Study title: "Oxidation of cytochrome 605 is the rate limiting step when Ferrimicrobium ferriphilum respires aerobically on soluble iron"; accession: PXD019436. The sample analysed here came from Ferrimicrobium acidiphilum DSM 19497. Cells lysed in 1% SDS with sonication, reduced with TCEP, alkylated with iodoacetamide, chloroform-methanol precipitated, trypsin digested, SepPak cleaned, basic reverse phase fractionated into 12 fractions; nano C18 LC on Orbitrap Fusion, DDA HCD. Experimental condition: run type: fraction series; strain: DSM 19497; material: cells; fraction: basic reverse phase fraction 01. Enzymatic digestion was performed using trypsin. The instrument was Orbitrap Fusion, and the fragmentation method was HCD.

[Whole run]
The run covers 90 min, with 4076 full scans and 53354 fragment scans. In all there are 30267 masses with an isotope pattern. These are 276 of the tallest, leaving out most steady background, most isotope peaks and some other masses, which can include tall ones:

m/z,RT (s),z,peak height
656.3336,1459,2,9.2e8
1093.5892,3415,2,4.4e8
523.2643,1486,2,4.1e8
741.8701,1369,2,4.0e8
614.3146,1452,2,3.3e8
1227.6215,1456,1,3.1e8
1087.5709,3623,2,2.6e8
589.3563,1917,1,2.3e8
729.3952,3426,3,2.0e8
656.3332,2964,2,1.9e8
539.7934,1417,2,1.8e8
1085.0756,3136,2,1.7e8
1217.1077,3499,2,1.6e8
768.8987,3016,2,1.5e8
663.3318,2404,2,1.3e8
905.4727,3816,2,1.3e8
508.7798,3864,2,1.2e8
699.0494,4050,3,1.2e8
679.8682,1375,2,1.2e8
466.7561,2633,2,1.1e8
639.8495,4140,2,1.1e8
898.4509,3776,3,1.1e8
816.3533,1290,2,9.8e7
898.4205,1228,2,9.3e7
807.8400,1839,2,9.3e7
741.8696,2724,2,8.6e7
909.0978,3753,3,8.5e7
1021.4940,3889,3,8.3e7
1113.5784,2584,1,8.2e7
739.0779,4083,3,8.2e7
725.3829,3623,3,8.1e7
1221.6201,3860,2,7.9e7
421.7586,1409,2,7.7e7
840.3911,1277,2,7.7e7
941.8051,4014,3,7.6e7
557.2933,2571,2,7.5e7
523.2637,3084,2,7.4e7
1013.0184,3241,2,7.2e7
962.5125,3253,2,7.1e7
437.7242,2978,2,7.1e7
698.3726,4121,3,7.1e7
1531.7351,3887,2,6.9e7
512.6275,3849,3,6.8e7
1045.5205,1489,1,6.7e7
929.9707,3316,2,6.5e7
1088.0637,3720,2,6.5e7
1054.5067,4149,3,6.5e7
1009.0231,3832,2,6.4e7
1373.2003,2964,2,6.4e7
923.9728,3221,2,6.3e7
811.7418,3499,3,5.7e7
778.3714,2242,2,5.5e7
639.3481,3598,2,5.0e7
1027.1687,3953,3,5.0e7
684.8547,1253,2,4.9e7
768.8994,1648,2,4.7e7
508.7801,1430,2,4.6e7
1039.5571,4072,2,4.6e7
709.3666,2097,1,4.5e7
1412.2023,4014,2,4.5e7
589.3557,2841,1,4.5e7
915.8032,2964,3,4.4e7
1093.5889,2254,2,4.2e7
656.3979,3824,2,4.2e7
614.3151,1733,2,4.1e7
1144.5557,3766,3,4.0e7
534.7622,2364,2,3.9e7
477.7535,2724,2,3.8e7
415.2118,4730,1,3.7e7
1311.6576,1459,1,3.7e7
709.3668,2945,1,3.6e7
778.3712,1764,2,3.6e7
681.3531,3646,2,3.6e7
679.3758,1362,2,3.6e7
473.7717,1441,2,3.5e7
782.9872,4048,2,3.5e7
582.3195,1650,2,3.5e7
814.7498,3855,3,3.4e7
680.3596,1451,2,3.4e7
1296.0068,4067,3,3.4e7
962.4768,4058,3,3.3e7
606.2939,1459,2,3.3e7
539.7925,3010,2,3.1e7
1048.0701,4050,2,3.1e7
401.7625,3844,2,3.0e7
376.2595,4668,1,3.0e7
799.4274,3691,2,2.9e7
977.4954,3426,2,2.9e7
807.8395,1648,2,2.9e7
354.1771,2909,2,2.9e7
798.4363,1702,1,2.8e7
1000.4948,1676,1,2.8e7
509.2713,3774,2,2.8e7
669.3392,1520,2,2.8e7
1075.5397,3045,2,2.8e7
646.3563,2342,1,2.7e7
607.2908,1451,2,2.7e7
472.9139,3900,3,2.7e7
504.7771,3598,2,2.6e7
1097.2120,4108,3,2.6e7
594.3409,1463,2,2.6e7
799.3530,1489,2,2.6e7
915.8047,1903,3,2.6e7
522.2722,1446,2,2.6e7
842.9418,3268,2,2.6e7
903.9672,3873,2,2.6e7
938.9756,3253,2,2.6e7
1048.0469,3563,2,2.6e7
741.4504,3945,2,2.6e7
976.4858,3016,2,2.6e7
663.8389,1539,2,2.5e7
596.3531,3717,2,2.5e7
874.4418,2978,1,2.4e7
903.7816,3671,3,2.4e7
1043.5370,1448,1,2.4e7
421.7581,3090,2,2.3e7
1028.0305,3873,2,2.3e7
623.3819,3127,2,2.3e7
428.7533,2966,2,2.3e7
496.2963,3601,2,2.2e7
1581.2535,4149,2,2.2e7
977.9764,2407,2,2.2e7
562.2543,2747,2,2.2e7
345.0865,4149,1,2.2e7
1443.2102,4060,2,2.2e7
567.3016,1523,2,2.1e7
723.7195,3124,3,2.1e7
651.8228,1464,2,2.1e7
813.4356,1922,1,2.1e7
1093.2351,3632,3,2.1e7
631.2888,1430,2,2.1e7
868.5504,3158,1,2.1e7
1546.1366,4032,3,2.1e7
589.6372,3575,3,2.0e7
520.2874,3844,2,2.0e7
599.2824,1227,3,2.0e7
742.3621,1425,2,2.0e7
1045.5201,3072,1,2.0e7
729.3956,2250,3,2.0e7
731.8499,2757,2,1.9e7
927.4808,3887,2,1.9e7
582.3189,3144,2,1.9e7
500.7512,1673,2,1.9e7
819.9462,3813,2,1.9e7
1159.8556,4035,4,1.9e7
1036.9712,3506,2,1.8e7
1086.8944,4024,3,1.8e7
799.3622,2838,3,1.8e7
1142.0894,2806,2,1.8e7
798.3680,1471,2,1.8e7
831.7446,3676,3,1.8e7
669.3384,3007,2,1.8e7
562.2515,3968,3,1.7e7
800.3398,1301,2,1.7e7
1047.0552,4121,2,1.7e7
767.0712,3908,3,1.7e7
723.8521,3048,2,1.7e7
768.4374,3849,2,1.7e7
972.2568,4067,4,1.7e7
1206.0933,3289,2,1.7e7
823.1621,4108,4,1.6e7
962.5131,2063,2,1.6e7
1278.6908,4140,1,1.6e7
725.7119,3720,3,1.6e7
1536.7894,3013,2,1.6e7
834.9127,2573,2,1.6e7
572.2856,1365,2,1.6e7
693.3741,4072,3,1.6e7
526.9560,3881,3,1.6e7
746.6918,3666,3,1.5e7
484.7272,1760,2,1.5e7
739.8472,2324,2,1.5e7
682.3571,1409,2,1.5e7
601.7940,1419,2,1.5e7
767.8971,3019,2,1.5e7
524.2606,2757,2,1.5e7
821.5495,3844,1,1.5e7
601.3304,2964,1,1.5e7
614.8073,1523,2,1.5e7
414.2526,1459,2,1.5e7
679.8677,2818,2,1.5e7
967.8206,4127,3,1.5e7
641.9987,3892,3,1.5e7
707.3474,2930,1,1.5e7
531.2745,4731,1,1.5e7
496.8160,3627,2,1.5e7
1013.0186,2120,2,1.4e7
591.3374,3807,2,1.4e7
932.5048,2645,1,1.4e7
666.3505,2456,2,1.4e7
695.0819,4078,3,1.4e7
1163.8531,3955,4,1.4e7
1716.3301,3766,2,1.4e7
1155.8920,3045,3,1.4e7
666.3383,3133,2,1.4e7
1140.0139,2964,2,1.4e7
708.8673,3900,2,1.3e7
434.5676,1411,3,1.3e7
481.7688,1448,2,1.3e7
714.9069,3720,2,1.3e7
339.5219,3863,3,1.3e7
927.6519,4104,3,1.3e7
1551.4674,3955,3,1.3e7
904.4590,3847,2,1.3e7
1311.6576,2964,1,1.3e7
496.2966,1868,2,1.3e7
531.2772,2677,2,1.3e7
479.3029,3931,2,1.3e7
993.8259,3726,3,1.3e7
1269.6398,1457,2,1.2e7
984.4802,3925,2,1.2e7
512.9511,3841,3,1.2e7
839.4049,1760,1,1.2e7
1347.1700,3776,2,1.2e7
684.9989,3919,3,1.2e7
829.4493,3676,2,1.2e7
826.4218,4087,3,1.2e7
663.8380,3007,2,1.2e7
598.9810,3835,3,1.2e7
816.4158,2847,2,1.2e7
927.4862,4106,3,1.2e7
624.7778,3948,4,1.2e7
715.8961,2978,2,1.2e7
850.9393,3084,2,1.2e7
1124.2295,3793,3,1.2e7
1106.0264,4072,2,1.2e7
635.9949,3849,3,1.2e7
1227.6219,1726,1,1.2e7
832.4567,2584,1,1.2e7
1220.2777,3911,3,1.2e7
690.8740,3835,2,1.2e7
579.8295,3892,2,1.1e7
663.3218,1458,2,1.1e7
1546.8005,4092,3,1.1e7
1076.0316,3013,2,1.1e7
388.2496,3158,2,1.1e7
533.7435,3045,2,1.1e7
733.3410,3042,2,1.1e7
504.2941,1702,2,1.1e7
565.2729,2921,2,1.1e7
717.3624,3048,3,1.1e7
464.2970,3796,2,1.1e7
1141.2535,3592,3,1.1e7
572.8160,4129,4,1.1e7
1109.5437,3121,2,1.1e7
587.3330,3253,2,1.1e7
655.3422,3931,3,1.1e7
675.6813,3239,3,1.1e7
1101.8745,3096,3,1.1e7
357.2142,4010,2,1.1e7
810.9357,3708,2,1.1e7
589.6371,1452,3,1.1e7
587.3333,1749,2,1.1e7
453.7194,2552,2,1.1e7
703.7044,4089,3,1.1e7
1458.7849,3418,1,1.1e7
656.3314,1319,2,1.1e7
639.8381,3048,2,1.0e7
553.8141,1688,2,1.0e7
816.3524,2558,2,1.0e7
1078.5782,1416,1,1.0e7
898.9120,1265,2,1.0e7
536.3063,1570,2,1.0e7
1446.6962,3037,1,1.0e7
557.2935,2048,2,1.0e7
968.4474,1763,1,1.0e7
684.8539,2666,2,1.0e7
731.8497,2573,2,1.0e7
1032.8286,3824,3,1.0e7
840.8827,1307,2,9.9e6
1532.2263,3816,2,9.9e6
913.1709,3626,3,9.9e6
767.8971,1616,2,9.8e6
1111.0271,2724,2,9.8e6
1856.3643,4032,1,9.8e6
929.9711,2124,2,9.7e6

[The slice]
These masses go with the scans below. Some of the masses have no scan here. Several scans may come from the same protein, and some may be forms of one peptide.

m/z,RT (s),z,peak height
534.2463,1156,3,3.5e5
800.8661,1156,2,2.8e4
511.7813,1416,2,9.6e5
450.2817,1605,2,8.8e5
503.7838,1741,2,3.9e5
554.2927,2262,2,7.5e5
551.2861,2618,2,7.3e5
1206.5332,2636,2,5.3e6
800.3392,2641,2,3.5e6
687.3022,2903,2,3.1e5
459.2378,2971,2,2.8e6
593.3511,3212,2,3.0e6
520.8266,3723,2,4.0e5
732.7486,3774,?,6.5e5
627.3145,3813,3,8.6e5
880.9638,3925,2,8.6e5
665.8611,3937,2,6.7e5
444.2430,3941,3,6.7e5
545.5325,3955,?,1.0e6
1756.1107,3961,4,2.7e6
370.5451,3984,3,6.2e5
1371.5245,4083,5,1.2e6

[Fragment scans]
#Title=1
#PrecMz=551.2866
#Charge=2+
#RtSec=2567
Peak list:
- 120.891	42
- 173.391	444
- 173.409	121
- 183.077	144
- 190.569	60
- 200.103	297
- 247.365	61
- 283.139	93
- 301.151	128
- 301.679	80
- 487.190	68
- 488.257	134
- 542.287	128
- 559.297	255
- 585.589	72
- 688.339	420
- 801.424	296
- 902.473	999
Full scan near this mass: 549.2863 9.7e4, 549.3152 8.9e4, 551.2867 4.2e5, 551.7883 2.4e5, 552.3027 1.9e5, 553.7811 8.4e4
Top hit: AQTLEANQAR (99%)
From: Large ribosomal subunit protein uL22 (rplV, A0A0D8FYR1)
Ions assigned: y_8 = 902.47 | y_6 = 688.34 | b_2 = 200.10 | y_7 = 801.42 | y_5 = 559.30 | b_2-NH3 = 183.08 | y_4 = 488.26 | b_3 = 301.15 | parent-H2O++ = 542.29 | b_3-H2O = 283.14

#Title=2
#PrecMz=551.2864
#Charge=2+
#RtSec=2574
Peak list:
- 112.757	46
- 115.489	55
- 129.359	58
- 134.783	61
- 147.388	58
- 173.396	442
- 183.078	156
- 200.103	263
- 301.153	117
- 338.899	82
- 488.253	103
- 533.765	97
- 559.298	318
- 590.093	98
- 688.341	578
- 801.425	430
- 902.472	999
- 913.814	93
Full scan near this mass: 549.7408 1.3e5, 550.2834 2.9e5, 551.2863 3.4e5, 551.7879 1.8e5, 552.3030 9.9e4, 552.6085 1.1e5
The same precursor as scan 1 and at about the same time. Shared peaks include that scan's b_2, b_3, y_5, y_6, y_7 and y_8.
Top hit: AQTLEANQAR (99%)
From: Large ribosomal subunit protein uL22 (rplV, A0A0D8FYR1)
Ions assigned: y_8 = 902.47 | y_6 = 688.34 | y_7 = 801.43 | y_5 = 559.30 | b_2 = 200.10 | b_2-NH3 = 183.08 | b_3 = 301.15

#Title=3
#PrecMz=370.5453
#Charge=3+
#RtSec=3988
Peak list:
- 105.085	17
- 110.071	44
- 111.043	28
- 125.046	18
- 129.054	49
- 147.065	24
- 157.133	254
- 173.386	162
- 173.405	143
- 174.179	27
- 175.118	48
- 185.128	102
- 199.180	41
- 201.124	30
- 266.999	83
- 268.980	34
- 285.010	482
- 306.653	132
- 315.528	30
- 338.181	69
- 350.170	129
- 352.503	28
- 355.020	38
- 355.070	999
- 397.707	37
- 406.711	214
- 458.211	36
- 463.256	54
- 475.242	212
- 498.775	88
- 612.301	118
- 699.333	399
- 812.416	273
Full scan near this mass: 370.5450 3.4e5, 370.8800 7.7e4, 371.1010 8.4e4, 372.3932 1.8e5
Top hit: LAILSHHYR (99%)
From: L-cysteine:1D-myo-inositol 2-amino-2-deoxy-alpha-D-glucopyranoside ligase (mshC, A0A0D8FY50)
Ions assigned: y_5 = 699.33 | y_6 = 812.42 | a_2 = 157.13 | y_6++ = 406.71 | y_3 = 475.24 | y_4++ = 306.65 | y_5++ = 350.17 | y_4 = 612.30 | b_2 = 185.13 | y_8++ = 498.78 | y_2 = 338.18 | y_7++ = 463.26 | y_1 = 175.12 | Imm-H = 110.07 | y_6-H2O++ = 397.71 | y_3-NH3 = 458.21 | int LS = 201.12

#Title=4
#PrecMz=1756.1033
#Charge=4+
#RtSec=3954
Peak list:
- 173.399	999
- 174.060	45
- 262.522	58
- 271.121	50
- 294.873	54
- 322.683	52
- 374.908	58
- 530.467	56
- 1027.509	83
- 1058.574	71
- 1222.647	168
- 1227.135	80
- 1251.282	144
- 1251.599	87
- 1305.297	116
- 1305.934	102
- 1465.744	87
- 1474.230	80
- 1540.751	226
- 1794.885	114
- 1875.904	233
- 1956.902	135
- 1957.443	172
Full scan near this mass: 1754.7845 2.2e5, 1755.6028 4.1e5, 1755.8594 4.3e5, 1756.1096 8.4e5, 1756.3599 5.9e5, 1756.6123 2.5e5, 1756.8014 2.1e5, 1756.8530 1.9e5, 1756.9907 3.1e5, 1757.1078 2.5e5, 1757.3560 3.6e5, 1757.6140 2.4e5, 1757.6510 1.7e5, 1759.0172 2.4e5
Top hit: no confident match

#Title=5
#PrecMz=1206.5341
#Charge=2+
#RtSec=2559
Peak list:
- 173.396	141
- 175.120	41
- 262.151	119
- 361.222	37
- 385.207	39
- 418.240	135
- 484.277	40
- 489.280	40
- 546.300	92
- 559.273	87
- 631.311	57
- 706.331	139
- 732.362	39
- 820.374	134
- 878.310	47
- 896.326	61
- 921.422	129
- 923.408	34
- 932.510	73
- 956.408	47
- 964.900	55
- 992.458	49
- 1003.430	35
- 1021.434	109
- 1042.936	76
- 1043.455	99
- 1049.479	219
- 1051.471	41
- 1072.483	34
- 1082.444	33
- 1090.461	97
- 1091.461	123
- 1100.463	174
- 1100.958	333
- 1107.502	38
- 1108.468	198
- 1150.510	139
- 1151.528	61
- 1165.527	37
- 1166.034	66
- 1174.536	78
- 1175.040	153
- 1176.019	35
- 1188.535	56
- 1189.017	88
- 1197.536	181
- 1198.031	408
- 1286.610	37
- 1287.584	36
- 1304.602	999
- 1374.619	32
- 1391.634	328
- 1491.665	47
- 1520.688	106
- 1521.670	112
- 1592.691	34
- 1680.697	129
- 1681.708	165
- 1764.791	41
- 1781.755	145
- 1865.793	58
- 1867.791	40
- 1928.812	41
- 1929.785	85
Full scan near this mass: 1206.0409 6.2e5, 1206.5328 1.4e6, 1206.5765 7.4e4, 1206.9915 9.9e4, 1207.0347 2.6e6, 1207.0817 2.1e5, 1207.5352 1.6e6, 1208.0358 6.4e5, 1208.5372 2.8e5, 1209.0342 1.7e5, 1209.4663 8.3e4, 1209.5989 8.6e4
Top hit: not identified

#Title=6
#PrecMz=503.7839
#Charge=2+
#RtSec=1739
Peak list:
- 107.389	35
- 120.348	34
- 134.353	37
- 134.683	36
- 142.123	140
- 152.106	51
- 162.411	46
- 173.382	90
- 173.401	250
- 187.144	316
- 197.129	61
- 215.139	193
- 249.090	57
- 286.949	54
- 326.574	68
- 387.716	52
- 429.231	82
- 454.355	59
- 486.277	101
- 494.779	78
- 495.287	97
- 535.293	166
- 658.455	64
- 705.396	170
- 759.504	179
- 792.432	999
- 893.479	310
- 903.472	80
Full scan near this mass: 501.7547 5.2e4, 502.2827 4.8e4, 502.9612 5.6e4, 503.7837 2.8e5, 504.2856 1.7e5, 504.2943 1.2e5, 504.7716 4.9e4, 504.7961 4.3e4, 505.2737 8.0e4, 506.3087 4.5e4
Top hit: LTSGLSGLMK (90%)
From: Dihydrolipoyl dehydrogenase (lpdG, A0A0D8FY79)
Ions assigned: y_8 = 792.43 | a_2 = 187.14 | y_9 = 893.48 | b_2 = 215.14 | y_7 = 705.40 | y_5 = 535.29 | parent-H2O++ = 494.78 | b_2-H2O = 197.13 | y_8-H2O++ = 387.72

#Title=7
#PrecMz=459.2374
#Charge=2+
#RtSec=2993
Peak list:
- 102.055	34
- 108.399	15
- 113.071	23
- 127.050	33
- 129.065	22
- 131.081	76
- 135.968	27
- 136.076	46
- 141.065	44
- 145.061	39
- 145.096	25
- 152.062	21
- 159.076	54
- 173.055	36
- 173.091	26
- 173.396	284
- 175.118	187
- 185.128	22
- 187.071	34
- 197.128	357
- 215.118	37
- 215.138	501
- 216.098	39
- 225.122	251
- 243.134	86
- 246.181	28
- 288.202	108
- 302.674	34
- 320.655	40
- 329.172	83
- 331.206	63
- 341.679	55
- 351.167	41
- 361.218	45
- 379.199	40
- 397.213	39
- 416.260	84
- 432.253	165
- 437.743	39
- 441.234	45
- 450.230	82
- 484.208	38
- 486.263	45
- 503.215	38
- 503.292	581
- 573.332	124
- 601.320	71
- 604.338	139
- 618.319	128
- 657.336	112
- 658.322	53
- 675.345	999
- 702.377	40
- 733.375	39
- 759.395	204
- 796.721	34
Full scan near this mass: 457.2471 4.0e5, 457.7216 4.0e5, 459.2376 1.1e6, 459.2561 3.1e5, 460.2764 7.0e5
Top hit: ELGDSQIR (95%)
From: Enoyl-[acyl-carrier-protein] reductase [NADH] (inhA, A0A0D8FYU6)
Ions assigned: y_6 = 675.35 | y_4 = 503.29 | a_2 = 215.14 | b_2-H2O = 225.12 | y_1 = 175.12 | y_5 = 618.32 | y_6-H2O = 657.34 | y_2 = 288.20 | b_2 = 243.13 | y_3 = 416.26 | y_6-H2O++ = 329.17 | parent-H2O++ = 450.23 | y_4-NH3 = 486.26 | int GD-CO = 145.06 | int SQ = 216.10 | int GD = 173.06 | a_1 = 102.06

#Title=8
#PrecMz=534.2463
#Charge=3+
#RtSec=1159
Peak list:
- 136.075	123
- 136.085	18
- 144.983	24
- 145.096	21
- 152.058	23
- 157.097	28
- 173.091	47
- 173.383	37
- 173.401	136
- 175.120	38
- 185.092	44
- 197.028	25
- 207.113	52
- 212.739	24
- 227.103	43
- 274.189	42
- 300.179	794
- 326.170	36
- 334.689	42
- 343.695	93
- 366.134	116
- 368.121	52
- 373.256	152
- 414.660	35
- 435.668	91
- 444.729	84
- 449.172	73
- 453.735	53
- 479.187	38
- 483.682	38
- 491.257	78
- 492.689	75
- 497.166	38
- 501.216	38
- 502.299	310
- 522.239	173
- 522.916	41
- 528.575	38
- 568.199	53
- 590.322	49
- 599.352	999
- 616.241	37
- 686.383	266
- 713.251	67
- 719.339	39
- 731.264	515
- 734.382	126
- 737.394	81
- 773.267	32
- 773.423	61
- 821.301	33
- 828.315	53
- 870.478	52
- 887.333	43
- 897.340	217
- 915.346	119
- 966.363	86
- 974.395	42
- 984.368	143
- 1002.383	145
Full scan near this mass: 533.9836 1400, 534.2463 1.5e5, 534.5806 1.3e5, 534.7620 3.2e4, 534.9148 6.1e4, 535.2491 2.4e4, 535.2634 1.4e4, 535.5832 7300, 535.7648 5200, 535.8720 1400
Top hit: YAEHDDPSSPEVVR (99%)
From: Carboxymethylenebutenolidase (clcD1, A0A0D8FWP9)
Ions assigned: y_5 = 599.35 | y_5++ = 300.18 | b_6 = 731.26 | y_4 = 502.30 | y_6 = 686.38 | b_8-H2O = 897.34 | y_3 = 373.26 | b_9 = 1002.38 | b_9-H2O = 984.37 | Imm-Y = 136.08 | b_8 = 915.35 | b_6++ = 366.13 | y_6++ = 343.70 | b_9-H2O++ = 492.69 | b_8-H2O++ = 449.17 | b_6-H2O = 713.25 | y_7 = 773.42 | b_7 = 828.32 | y_8 = 870.48 | a_2 = 207.11 | int HDD = 368.12 | int PS = 185.09 | int PE = 227.10 | y_6-H2O++ = 334.69 | y_2 = 274.19 | y_13++ = 719.34 | int EHDD = 497.17 | parent-NH3+++ = 528.58 | b_4 = 501.22 | y_1 = 175.12 | b_5 = 616.24 | int PEV = 326.17 | b_7++ = 414.66 | int PS-CO = 157.10

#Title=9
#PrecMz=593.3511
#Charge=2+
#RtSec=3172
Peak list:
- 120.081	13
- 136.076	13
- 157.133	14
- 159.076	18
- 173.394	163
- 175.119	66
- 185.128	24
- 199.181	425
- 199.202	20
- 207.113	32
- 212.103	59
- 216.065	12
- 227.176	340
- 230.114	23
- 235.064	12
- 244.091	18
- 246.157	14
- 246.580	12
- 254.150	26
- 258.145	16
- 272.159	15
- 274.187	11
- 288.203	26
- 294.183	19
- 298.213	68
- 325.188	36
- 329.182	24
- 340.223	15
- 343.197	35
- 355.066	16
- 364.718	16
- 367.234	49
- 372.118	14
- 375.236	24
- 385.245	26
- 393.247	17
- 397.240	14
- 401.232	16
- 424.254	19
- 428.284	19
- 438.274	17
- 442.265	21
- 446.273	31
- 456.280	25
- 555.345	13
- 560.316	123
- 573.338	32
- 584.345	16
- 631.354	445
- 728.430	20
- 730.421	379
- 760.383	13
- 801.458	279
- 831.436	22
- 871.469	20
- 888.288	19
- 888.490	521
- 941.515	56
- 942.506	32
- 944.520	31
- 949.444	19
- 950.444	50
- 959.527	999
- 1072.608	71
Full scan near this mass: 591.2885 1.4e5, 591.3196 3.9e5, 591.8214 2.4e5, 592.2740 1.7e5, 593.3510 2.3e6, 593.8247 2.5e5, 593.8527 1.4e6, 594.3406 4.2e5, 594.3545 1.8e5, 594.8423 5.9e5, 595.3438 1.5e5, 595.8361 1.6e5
Top hit: LLASAVANATVR (99%)
From: Large ribosomal subunit protein uL22 (rplV, A0A0D8FYR1)
Ions assigned: y_10 = 959.53 | y_9 = 888.49 | y_6 = 631.35 | a_2 = 199.18 | y_7 = 730.42 | b_2 = 227.18 | y_8 = 801.46 | y_5 = 560.32 | y_11 = 1072.61 | b_3 = 298.21 | y_1 = 175.12 | int ASA-H2O = 212.10 | y_10-H2O = 941.52 | b_4-H2O = 367.23 | int LASA = 343.20 | y_10-NH3 = 942.51 | y_4 = 446.27 | b_4 = 385.25 | int LAS-H2O = 254.15 | b_5 = 456.28 | int ASAV = 329.18 | y_3 = 375.24 | int LA = 185.13 | int ASA = 230.11 | y_9-NH3 = 871.47 | a_5 = 428.28 | int AS = 159.08 | b_5-H2O = 438.27 | y_8++ = 401.23 | parent-H2O++ = 584.35 | int SAV = 258.15 | int LAS = 272.16 | int LA-CO = 157.13 | b_6 = 555.35 | y_2 = 274.19

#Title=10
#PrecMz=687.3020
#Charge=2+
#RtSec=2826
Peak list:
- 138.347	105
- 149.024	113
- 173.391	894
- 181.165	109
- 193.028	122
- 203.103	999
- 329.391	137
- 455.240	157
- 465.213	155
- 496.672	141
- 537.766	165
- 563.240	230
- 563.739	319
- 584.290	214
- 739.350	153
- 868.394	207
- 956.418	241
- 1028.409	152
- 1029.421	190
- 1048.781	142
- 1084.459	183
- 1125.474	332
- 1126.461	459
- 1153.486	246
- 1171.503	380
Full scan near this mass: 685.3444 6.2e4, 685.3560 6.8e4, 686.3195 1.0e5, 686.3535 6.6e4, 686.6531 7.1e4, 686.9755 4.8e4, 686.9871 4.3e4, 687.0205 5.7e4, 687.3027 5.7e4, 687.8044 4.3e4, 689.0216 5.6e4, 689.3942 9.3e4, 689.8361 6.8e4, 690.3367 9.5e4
Top hit: AVFHEQEDQSPS (90%)
From: Uncharacterized protein (FEAC_14840, A0A0D8FWP8)
Ions assigned: y_2 = 203.10 | b_10 = 1171.50 | b_10-H2O = 1153.49 | b_8 = 956.42 | b_5 = 584.29 | b_9 = 1084.46 | b_4 = 455.24

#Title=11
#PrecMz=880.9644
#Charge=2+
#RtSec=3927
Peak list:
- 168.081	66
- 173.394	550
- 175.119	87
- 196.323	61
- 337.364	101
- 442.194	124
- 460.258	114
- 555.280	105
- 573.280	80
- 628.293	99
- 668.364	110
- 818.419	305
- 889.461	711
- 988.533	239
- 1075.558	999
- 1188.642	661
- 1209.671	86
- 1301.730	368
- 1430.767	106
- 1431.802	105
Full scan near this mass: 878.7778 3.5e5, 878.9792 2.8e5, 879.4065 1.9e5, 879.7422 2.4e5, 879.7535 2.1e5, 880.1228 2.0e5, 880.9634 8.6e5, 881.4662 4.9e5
Top hit: TASAELLSVANMLAVDR (99%)
From: PAC2 family protein (FEAC_07250, A0A0D8FWE7)
Ions assigned: y_10 = 1075.56 | y_8 = 889.46 | y_11 = 1188.64 | y_12 = 1301.73 | y_7 = 818.42 | y_9 = 988.53 | b_5-H2O = 442.19 | y_4 = 460.26 | b_7-H2O = 668.36 | y_13 = 1430.77 | b_6-H2O = 555.28 | y_1 = 175.12 | b_6 = 573.28

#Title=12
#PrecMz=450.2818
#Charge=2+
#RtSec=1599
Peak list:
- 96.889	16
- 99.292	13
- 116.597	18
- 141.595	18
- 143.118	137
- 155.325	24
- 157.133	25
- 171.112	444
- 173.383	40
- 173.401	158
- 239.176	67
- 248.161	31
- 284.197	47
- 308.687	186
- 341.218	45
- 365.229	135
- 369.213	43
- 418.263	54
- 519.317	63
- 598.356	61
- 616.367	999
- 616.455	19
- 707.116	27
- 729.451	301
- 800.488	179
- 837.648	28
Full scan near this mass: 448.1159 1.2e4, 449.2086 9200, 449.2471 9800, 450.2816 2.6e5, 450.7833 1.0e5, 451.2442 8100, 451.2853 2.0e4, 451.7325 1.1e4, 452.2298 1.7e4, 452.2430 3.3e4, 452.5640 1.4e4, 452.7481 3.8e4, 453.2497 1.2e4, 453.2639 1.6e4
Top hit: VALPTGLTK (99%)
From: Heme A synthase (ctaA1, A0A0D8FYV8)
Ions assigned: y_6 = 616.37 | b_2 = 171.11 | y_7 = 729.45 | y_6++ = 308.69 | y_8 = 800.49 | a_2 = 143.12 | y_7++ = 365.23 | y_5 = 519.32 | y_6-H2O = 598.36 | y_4 = 418.26 | b_3 = 284.20 | int LPTG = 369.21 | y_2 = 248.16

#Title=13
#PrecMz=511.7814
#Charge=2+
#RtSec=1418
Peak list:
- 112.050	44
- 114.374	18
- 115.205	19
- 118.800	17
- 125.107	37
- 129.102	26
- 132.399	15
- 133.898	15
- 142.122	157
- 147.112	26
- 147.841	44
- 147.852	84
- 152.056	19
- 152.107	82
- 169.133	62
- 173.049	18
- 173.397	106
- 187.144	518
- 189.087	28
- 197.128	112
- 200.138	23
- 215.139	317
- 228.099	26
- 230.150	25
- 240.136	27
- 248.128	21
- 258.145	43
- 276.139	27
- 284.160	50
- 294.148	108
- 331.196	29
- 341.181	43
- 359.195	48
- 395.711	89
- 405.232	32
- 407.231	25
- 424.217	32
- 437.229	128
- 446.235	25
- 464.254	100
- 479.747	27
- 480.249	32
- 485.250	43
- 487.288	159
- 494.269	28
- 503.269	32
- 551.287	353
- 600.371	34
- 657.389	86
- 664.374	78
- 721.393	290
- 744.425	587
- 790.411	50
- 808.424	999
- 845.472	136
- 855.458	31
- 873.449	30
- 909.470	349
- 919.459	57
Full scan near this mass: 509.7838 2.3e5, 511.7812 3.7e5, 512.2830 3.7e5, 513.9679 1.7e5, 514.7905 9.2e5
Against scan 6, this peptide measures about 16.00 Da heavier. The peaks in common include that scan's b_2. Shifted by that mass: that scan's y_5 to 551.29, y_7 to 721.39, y_8 to 808.42, y_9 to 909.47.
Top hit: LTSGLSGLM[+15.9949]K (99%)
From: Dihydrolipoyl dehydrogenase (lpdG, A0A0D8FY79)
Ions assigned: y_8 = 808.42 | y_8-CH4SO = 744.43 | a_2 = 187.14 | y_5 = 551.29 | y_9 = 909.47 | b_2 = 215.14 | y_7 = 721.39 | y_5-CH4SO = 487.29 | y_9-CH4SO = 845.47 | b_2-H2O = 197.13 | y_2 = 294.15 | y_4 = 464.25 | y_8-H2O++ = 395.71 | y_7-CH4SO = 657.39 | y_6 = 664.37 | b_3-H2O = 284.16 | y_8-H2O = 790.41 | b_4 = 359.20 | int SGL = 258.15 | b_4-H2O = 341.18 | y_6-CH4SO = 600.37 | parent-NH3++ = 503.27 | a_4 = 331.20 | int TS = 189.09 | y_2-H2O = 276.14 | int SGL-H2O = 240.14 | y_1 = 147.11 | y_1-H2O = 129.10 | y_2-CH4SO = 230.15 | y_9-H2O++ = 446.24 | y_3 = 407.23

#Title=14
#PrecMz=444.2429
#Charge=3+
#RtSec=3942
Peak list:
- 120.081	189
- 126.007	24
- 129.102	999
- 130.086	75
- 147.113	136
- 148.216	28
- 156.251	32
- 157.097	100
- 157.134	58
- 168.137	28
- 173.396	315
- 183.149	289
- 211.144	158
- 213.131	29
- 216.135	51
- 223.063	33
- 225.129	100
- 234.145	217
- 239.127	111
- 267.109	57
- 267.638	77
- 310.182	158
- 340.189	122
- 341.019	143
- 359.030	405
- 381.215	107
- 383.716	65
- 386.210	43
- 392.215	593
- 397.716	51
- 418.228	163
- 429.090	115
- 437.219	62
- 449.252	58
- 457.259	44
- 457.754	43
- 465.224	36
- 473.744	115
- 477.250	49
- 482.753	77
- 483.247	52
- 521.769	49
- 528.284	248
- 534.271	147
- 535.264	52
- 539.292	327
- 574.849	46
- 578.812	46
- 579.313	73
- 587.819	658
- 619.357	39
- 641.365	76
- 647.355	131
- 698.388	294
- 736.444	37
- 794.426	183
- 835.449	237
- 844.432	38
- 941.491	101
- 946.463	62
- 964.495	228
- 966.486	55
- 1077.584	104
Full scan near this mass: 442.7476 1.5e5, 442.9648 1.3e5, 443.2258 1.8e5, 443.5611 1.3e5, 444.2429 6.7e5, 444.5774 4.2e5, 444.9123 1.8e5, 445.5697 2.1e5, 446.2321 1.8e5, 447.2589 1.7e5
Top hit: GVPLEHGLFFSK (99%)
From: 2-oxoisovalerate dehydrogenase subunit alpha (bkdA, A0A0D8FVA3)
Ions assigned: a_2 = 129.10 | y_10++ = 587.82 | y_10+++ = 392.22 | y_9++ = 539.29 | y_6 = 698.39 | int PL-CO = 183.15 | y_4 = 528.28 | y_7 = 835.45 | y_8 = 964.50 | y_2 = 234.15 | Imm-F = 120.08 | y_7++ = 418.23 | int PL = 211.14 | int PLEHG = 534.27 | y_1 = 147.11 | int PLEHGL = 647.36 | int PLE = 340.19 | y_8-H2O++ = 473.74 | y_3 = 381.22 | y_9 = 1077.58 | b_2 = 157.10 | y_8++ = 482.75 | y_5 = 641.37 | y_1-NH3 = 130.09 | int LEHG = 437.22 | int EH = 267.11 | y_2-H2O = 216.14 | int PLEH = 477.25 | y_10-H2O++ = 578.81

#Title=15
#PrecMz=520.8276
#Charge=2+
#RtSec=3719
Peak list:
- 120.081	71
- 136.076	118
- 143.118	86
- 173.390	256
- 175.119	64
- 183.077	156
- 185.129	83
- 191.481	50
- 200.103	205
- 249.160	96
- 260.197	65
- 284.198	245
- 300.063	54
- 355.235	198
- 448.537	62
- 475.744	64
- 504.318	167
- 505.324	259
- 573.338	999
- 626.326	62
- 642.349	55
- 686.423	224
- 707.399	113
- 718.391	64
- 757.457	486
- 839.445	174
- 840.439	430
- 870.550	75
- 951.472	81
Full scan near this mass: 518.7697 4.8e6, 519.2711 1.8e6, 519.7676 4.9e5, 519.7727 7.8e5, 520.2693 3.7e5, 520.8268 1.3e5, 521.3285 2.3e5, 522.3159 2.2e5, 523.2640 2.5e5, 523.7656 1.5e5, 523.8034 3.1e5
Top hit: GLIAIPTSIR (99%)
From: SpoVT-AbrB domain-containing protein (FEAC_06610, A0A0D8FYM9)
Ions assigned: y_5 = 573.34 | y_7 = 757.46 | b_3 = 284.20 | y_6 = 686.42 | b_4 = 355.24 | a_2 = 143.12 | int IA = 185.13 | y_8 = 870.55 | y_1 = 175.12

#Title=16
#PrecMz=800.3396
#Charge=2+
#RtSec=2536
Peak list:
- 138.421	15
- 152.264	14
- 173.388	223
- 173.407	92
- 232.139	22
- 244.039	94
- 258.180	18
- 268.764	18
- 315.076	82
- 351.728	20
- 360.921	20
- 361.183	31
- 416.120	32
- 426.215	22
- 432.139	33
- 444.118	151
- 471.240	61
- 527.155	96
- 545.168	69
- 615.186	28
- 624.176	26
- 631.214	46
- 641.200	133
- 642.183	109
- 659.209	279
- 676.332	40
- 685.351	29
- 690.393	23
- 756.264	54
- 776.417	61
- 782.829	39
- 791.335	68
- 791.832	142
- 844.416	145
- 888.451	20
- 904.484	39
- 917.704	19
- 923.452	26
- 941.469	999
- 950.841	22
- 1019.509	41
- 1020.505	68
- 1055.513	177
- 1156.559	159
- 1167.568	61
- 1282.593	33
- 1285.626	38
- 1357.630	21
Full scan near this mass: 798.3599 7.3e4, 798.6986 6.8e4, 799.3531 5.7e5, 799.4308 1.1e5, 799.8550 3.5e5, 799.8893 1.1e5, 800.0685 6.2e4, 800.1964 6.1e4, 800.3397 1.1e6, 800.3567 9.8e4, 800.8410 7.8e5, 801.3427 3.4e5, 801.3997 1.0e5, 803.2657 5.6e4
Top hit: not identified

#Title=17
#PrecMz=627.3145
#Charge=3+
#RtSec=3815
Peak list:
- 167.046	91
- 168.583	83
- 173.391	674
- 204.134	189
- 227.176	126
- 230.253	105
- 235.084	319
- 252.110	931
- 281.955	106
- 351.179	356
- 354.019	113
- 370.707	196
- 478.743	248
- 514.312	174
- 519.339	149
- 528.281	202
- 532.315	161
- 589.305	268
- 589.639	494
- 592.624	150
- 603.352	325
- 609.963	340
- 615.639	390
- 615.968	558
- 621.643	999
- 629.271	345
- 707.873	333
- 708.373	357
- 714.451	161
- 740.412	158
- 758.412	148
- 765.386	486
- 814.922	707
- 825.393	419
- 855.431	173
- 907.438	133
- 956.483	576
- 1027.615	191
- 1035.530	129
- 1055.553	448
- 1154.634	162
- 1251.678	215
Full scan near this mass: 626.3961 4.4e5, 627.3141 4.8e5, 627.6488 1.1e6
Top hit: NHVDYPVVTDHASLQGK (99%)
From: Thiol-disulfide oxidoreductase ResA (resA, A0A0D8FRP4)
Ions assigned: parent-NH3+++ = 621.64 | b_2 = 252.11 | y_15++ = 814.92 | y_9 = 956.48 | y_16+++ 13C = 589.64 | y_14++ = 765.39 | y_10 = 1055.55 | b_7 = 825.39 | y_13++ 13C = 708.37 | b_3 = 351.18 | b_5 = 629.27 | y_13++ = 707.87 | y_6 = 603.35 | b_2-NH3 = 235.08 | y_16+++ = 589.31 | y_9++ = 478.74 | y_12 = 1251.68 | y_10++ = 528.28 | y_7++ = 370.71 | y_2 = 204.13 | y_8 = 855.43 | y_11 = 1154.63 | y_5 = 532.32 | y_7 = 740.41 | b_8-NH3 = 907.44

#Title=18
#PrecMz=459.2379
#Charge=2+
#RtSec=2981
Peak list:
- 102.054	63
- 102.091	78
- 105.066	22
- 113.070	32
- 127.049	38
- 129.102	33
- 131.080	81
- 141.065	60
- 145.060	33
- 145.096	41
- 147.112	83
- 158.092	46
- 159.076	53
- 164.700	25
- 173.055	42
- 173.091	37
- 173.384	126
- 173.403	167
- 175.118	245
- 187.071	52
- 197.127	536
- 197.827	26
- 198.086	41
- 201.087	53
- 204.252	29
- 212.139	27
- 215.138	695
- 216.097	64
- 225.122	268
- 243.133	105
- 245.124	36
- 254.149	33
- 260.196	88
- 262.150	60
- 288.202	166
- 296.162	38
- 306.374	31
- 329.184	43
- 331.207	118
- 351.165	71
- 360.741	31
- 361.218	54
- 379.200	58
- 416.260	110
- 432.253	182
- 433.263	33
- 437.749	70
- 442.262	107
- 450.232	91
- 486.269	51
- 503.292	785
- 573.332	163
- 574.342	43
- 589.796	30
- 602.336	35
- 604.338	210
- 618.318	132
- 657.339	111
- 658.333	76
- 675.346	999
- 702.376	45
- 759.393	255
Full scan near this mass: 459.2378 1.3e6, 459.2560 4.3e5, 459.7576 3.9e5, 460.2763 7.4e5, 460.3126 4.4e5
The same precursor as scan 7 and at about the same time. The peaks in common include that scan's b_2, y_1, y_2, y_3, y_4 and y_5.
Top hit: ELGDSQIR (95%)
From: Enoyl-[acyl-carrier-protein] reductase [NADH] (inhA, A0A0D8FYU6)
Ions assigned: y_4 = 503.29 | a_2 = 215.14 | b_2-H2O = 225.12 | y_1 = 175.12 | y_2 = 288.20 | y_5 = 618.32 | y_3 = 416.26 | b_2 = 243.13 | parent-H2O++ = 450.23 | int SQ = 216.10 | a_1 = 102.05 | y_4-NH3 = 486.27 | y_1-NH3 = 158.09 | int GD = 173.06 | int SQ-H2O = 198.09 | int GD-CO = 145.06

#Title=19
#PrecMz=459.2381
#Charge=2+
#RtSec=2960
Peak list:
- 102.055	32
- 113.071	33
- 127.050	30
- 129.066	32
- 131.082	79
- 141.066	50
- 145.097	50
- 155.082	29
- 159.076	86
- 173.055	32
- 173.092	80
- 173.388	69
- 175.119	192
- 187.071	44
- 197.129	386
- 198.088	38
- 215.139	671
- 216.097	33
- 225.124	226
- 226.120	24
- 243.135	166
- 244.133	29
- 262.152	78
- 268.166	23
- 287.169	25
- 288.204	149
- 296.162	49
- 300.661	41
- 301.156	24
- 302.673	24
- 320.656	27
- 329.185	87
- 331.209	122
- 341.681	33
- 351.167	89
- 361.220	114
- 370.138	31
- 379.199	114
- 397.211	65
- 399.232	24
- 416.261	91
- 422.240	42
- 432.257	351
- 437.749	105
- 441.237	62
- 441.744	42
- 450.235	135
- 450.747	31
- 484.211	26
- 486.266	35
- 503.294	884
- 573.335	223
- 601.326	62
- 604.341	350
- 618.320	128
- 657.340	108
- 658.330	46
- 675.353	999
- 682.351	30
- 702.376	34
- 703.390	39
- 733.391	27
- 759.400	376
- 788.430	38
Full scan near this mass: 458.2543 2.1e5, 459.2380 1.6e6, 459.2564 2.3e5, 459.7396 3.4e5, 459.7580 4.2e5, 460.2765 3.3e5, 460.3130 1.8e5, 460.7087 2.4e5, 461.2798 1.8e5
Same precursor as scan 18 and at about the same time. Shared peaks include that scan's b_2, y_1, y_2, y_3, y_4 and y_5.
Top hit: ELGDSQIR (99%)
From: Enoyl-[acyl-carrier-protein] reductase [NADH] (inhA, A0A0D8FYU6)
Ions assigned: y_4 = 503.29 | a_2 = 215.14 | b_2-H2O = 225.12 | y_1 = 175.12 | b_2 = 243.14 | y_2 = 288.20 | parent-H2O++ = 450.24 | y_5 = 618.32 | y_6-H2O = 657.34 | y_3 = 416.26 | int SQI = 329.19 | y_5-H2O++ = 300.66 | y_7 = 788.43 | int SQ-H2O = 198.09 | y_4-NH3 = 486.27 | int SQ = 216.10 | int GD = 173.06 | a_1 = 102.06 | b_5-H2O = 484.21 | y_3-NH3 = 399.23

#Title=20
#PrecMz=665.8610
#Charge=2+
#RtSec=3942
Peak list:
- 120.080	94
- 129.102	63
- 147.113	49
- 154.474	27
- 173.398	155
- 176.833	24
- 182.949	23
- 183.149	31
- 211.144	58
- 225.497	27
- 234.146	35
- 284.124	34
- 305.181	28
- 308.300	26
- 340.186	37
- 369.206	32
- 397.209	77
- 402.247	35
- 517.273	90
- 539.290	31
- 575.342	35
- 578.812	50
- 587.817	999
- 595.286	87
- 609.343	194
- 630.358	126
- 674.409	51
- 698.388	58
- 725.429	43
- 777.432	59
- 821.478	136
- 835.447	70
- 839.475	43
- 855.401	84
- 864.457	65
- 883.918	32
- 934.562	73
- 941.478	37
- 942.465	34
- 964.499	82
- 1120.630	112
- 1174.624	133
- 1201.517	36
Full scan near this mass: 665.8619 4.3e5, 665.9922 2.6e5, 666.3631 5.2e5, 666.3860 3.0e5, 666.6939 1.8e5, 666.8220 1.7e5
The same neutral mass as scan 14, at another charge and at about the same time. Recurring here: that scan's y_1, y_2, y_6, y_7, y_8, y_9++ and y_10++.
Top hit: GVPLEHGLFFSK (99%)
From: 2-oxoisovalerate dehydrogenase subunit alpha (bkdA, A0A0D8FVA3)
Ions assigned: y_10++ = 587.82 | y_10 = 1174.62 | Imm-F = 120.08 | y_8 = 964.50 | y_7 = 835.45 | a_2 = 129.10 | y_6 = 698.39 | y_10-H2O++ = 578.81 | y_1 = 147.11 | int PLE = 340.19 | y_2 = 234.15 | y_9++ = 539.29
Likely co-fragmented peptide: LPDALFVIDTVK [z=2] - b_2 = 211.14 | b_4 = 397.21 | y_5 = 575.34 | y_6 = 674.41 | y_7 = 821.48 | y_8 = 934.56 | y_10 = 1120.63

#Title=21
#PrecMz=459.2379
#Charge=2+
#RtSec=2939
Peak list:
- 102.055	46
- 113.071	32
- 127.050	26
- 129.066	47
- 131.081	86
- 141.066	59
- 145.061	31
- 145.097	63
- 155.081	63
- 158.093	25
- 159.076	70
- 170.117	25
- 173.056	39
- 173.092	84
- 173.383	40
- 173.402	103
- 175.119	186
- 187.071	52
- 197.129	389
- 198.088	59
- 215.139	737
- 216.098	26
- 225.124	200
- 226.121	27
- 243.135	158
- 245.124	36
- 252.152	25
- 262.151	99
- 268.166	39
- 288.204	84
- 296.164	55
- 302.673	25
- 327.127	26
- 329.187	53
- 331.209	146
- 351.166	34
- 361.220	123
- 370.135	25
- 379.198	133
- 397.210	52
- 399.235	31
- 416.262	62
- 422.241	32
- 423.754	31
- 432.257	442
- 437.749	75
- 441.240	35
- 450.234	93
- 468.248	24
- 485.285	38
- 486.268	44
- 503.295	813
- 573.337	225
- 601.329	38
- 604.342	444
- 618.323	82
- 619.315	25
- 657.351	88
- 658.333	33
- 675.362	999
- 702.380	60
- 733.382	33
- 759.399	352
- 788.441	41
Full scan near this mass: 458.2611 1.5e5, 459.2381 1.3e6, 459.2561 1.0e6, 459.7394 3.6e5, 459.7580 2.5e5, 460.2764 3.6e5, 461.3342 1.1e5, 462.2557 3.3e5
Same precursor as scan 18. The peaks in common include that scan's b_2, y_1, y_2, y_3, y_4 and y_5.
Top hit: ELGDSQIR (98%)
From: Enoyl-[acyl-carrier-protein] reductase [NADH] (inhA, A0A0D8FYU6)
Ions assigned: y_4 = 503.30 | a_2 = 215.14 | b_2-H2O = 225.12 | y_1 = 175.12 | b_2 = 243.14 | parent-H2O++ = 450.23 | y_2 = 288.20 | y_5 = 618.32 | y_3 = 416.26 | a_1 = 102.06 | y_4-NH3 = 486.27 | y_4-H2O = 485.29 | y_3-NH3 = 399.24 | y_1-NH3 = 158.09 | y_4++ = 252.15

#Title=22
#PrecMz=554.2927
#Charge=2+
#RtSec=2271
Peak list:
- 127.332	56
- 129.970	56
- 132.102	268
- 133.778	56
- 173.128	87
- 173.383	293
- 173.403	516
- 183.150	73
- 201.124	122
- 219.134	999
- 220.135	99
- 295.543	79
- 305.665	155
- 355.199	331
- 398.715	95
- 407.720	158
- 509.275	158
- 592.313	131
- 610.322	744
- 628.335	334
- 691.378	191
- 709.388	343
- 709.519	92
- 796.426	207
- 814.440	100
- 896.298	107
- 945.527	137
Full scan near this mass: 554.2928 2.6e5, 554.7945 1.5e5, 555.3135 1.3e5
Top hit: unassigned

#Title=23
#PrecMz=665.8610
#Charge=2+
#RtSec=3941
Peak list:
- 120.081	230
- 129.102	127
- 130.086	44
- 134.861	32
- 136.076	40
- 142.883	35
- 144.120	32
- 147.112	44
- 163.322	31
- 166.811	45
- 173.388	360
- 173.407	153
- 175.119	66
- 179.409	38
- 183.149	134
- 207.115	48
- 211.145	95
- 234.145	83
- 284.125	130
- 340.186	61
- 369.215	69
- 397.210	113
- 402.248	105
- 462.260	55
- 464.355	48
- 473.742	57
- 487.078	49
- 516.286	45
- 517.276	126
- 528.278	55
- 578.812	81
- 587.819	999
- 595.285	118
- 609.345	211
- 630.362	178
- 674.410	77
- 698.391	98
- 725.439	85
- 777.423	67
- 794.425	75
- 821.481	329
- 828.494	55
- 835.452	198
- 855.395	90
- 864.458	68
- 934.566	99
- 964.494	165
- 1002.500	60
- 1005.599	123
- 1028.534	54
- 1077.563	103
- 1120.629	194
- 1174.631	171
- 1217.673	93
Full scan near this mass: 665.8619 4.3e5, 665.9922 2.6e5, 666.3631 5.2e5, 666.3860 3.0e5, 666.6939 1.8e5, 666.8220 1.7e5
The same precursor as scan 20 and at about the same time. Shared peaks include scan 20's y_1, y_2, y_6, y_7, y_8, y_10 and y_10++.
Top hit: GVPLEHGLFFSK (99%)
From: 2-oxoisovalerate dehydrogenase subunit alpha (bkdA, A0A0D8FVA3)
Ions assigned: y_10++ = 587.82 | Imm-F = 120.08 | y_7 = 835.45 | y_10 = 1174.63 | y_8 = 964.49 | a_2 = 129.10 | y_6 = 698.39 | y_2 = 234.15 | y_10-H2O++ = 578.81 | int PLE = 340.19 | y_8-H2O++ = 473.74 | y_4 = 528.28 | y_1 = 147.11 | y_1-NH3 = 130.09
Likely co-fragmented peptide: LPDALFVIDTVK [z=2] - b_2 = 211.15 | b_4 = 397.21 | y_4 = 462.26 | y_6 = 674.41 | y_7 = 821.48 | y_8 = 934.57 | y_9 = 1005.60 | y_10 = 1120.63

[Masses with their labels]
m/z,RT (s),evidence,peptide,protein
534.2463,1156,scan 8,YAEHDDPSSPEVVR,clcD1
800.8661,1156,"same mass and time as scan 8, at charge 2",YAEHDDPSSPEVVR,clcD1
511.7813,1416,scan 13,LTSGLSGLM[+15.9949]K,lpdG
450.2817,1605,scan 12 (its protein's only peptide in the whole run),VALPTGLTK,ctaA1 (rests on one peptide)
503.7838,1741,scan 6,LTSGLSGLMK,lpdG
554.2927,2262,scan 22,not assigned,-
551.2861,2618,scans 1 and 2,AQTLEANQAR,rplV
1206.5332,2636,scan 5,not assigned,-
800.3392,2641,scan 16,not assigned,-
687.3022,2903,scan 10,AVFHEQEDQSPS,Uncharacterized protein (A0A0D8FWP8)
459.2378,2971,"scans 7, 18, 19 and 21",ELGDSQIR,inhA
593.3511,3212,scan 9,LLASAVANATVR,rplV
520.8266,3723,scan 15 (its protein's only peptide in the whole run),GLIAIPTSIR,SpoVT-AbrB domain-containing protein (A0A0D8FYM9) (rests on one peptide)
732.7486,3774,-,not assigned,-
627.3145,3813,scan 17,NHVDYPVVTDHASLQGK,resA
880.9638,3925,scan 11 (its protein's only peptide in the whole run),TASAELLSVANMLAVDR,PAC2 family protein (A0A0D8FWE7) (rests on one peptide)
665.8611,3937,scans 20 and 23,GVPLEHGLFFSK,bkdA
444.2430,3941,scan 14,GVPLEHGLFFSK,bkdA
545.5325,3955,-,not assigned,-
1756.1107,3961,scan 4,not assigned,-
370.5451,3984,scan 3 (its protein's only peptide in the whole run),LAILSHHYR,mshC (rests on one peptide)
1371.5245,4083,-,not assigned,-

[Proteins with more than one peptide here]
- Scans 1, 2 and 9: 2 peptides of Large ribosomal subunit protein uL22 (rplV, A0A0D8FYR1). These scans cover residues 2-11 and 57-68 of its 262 residues.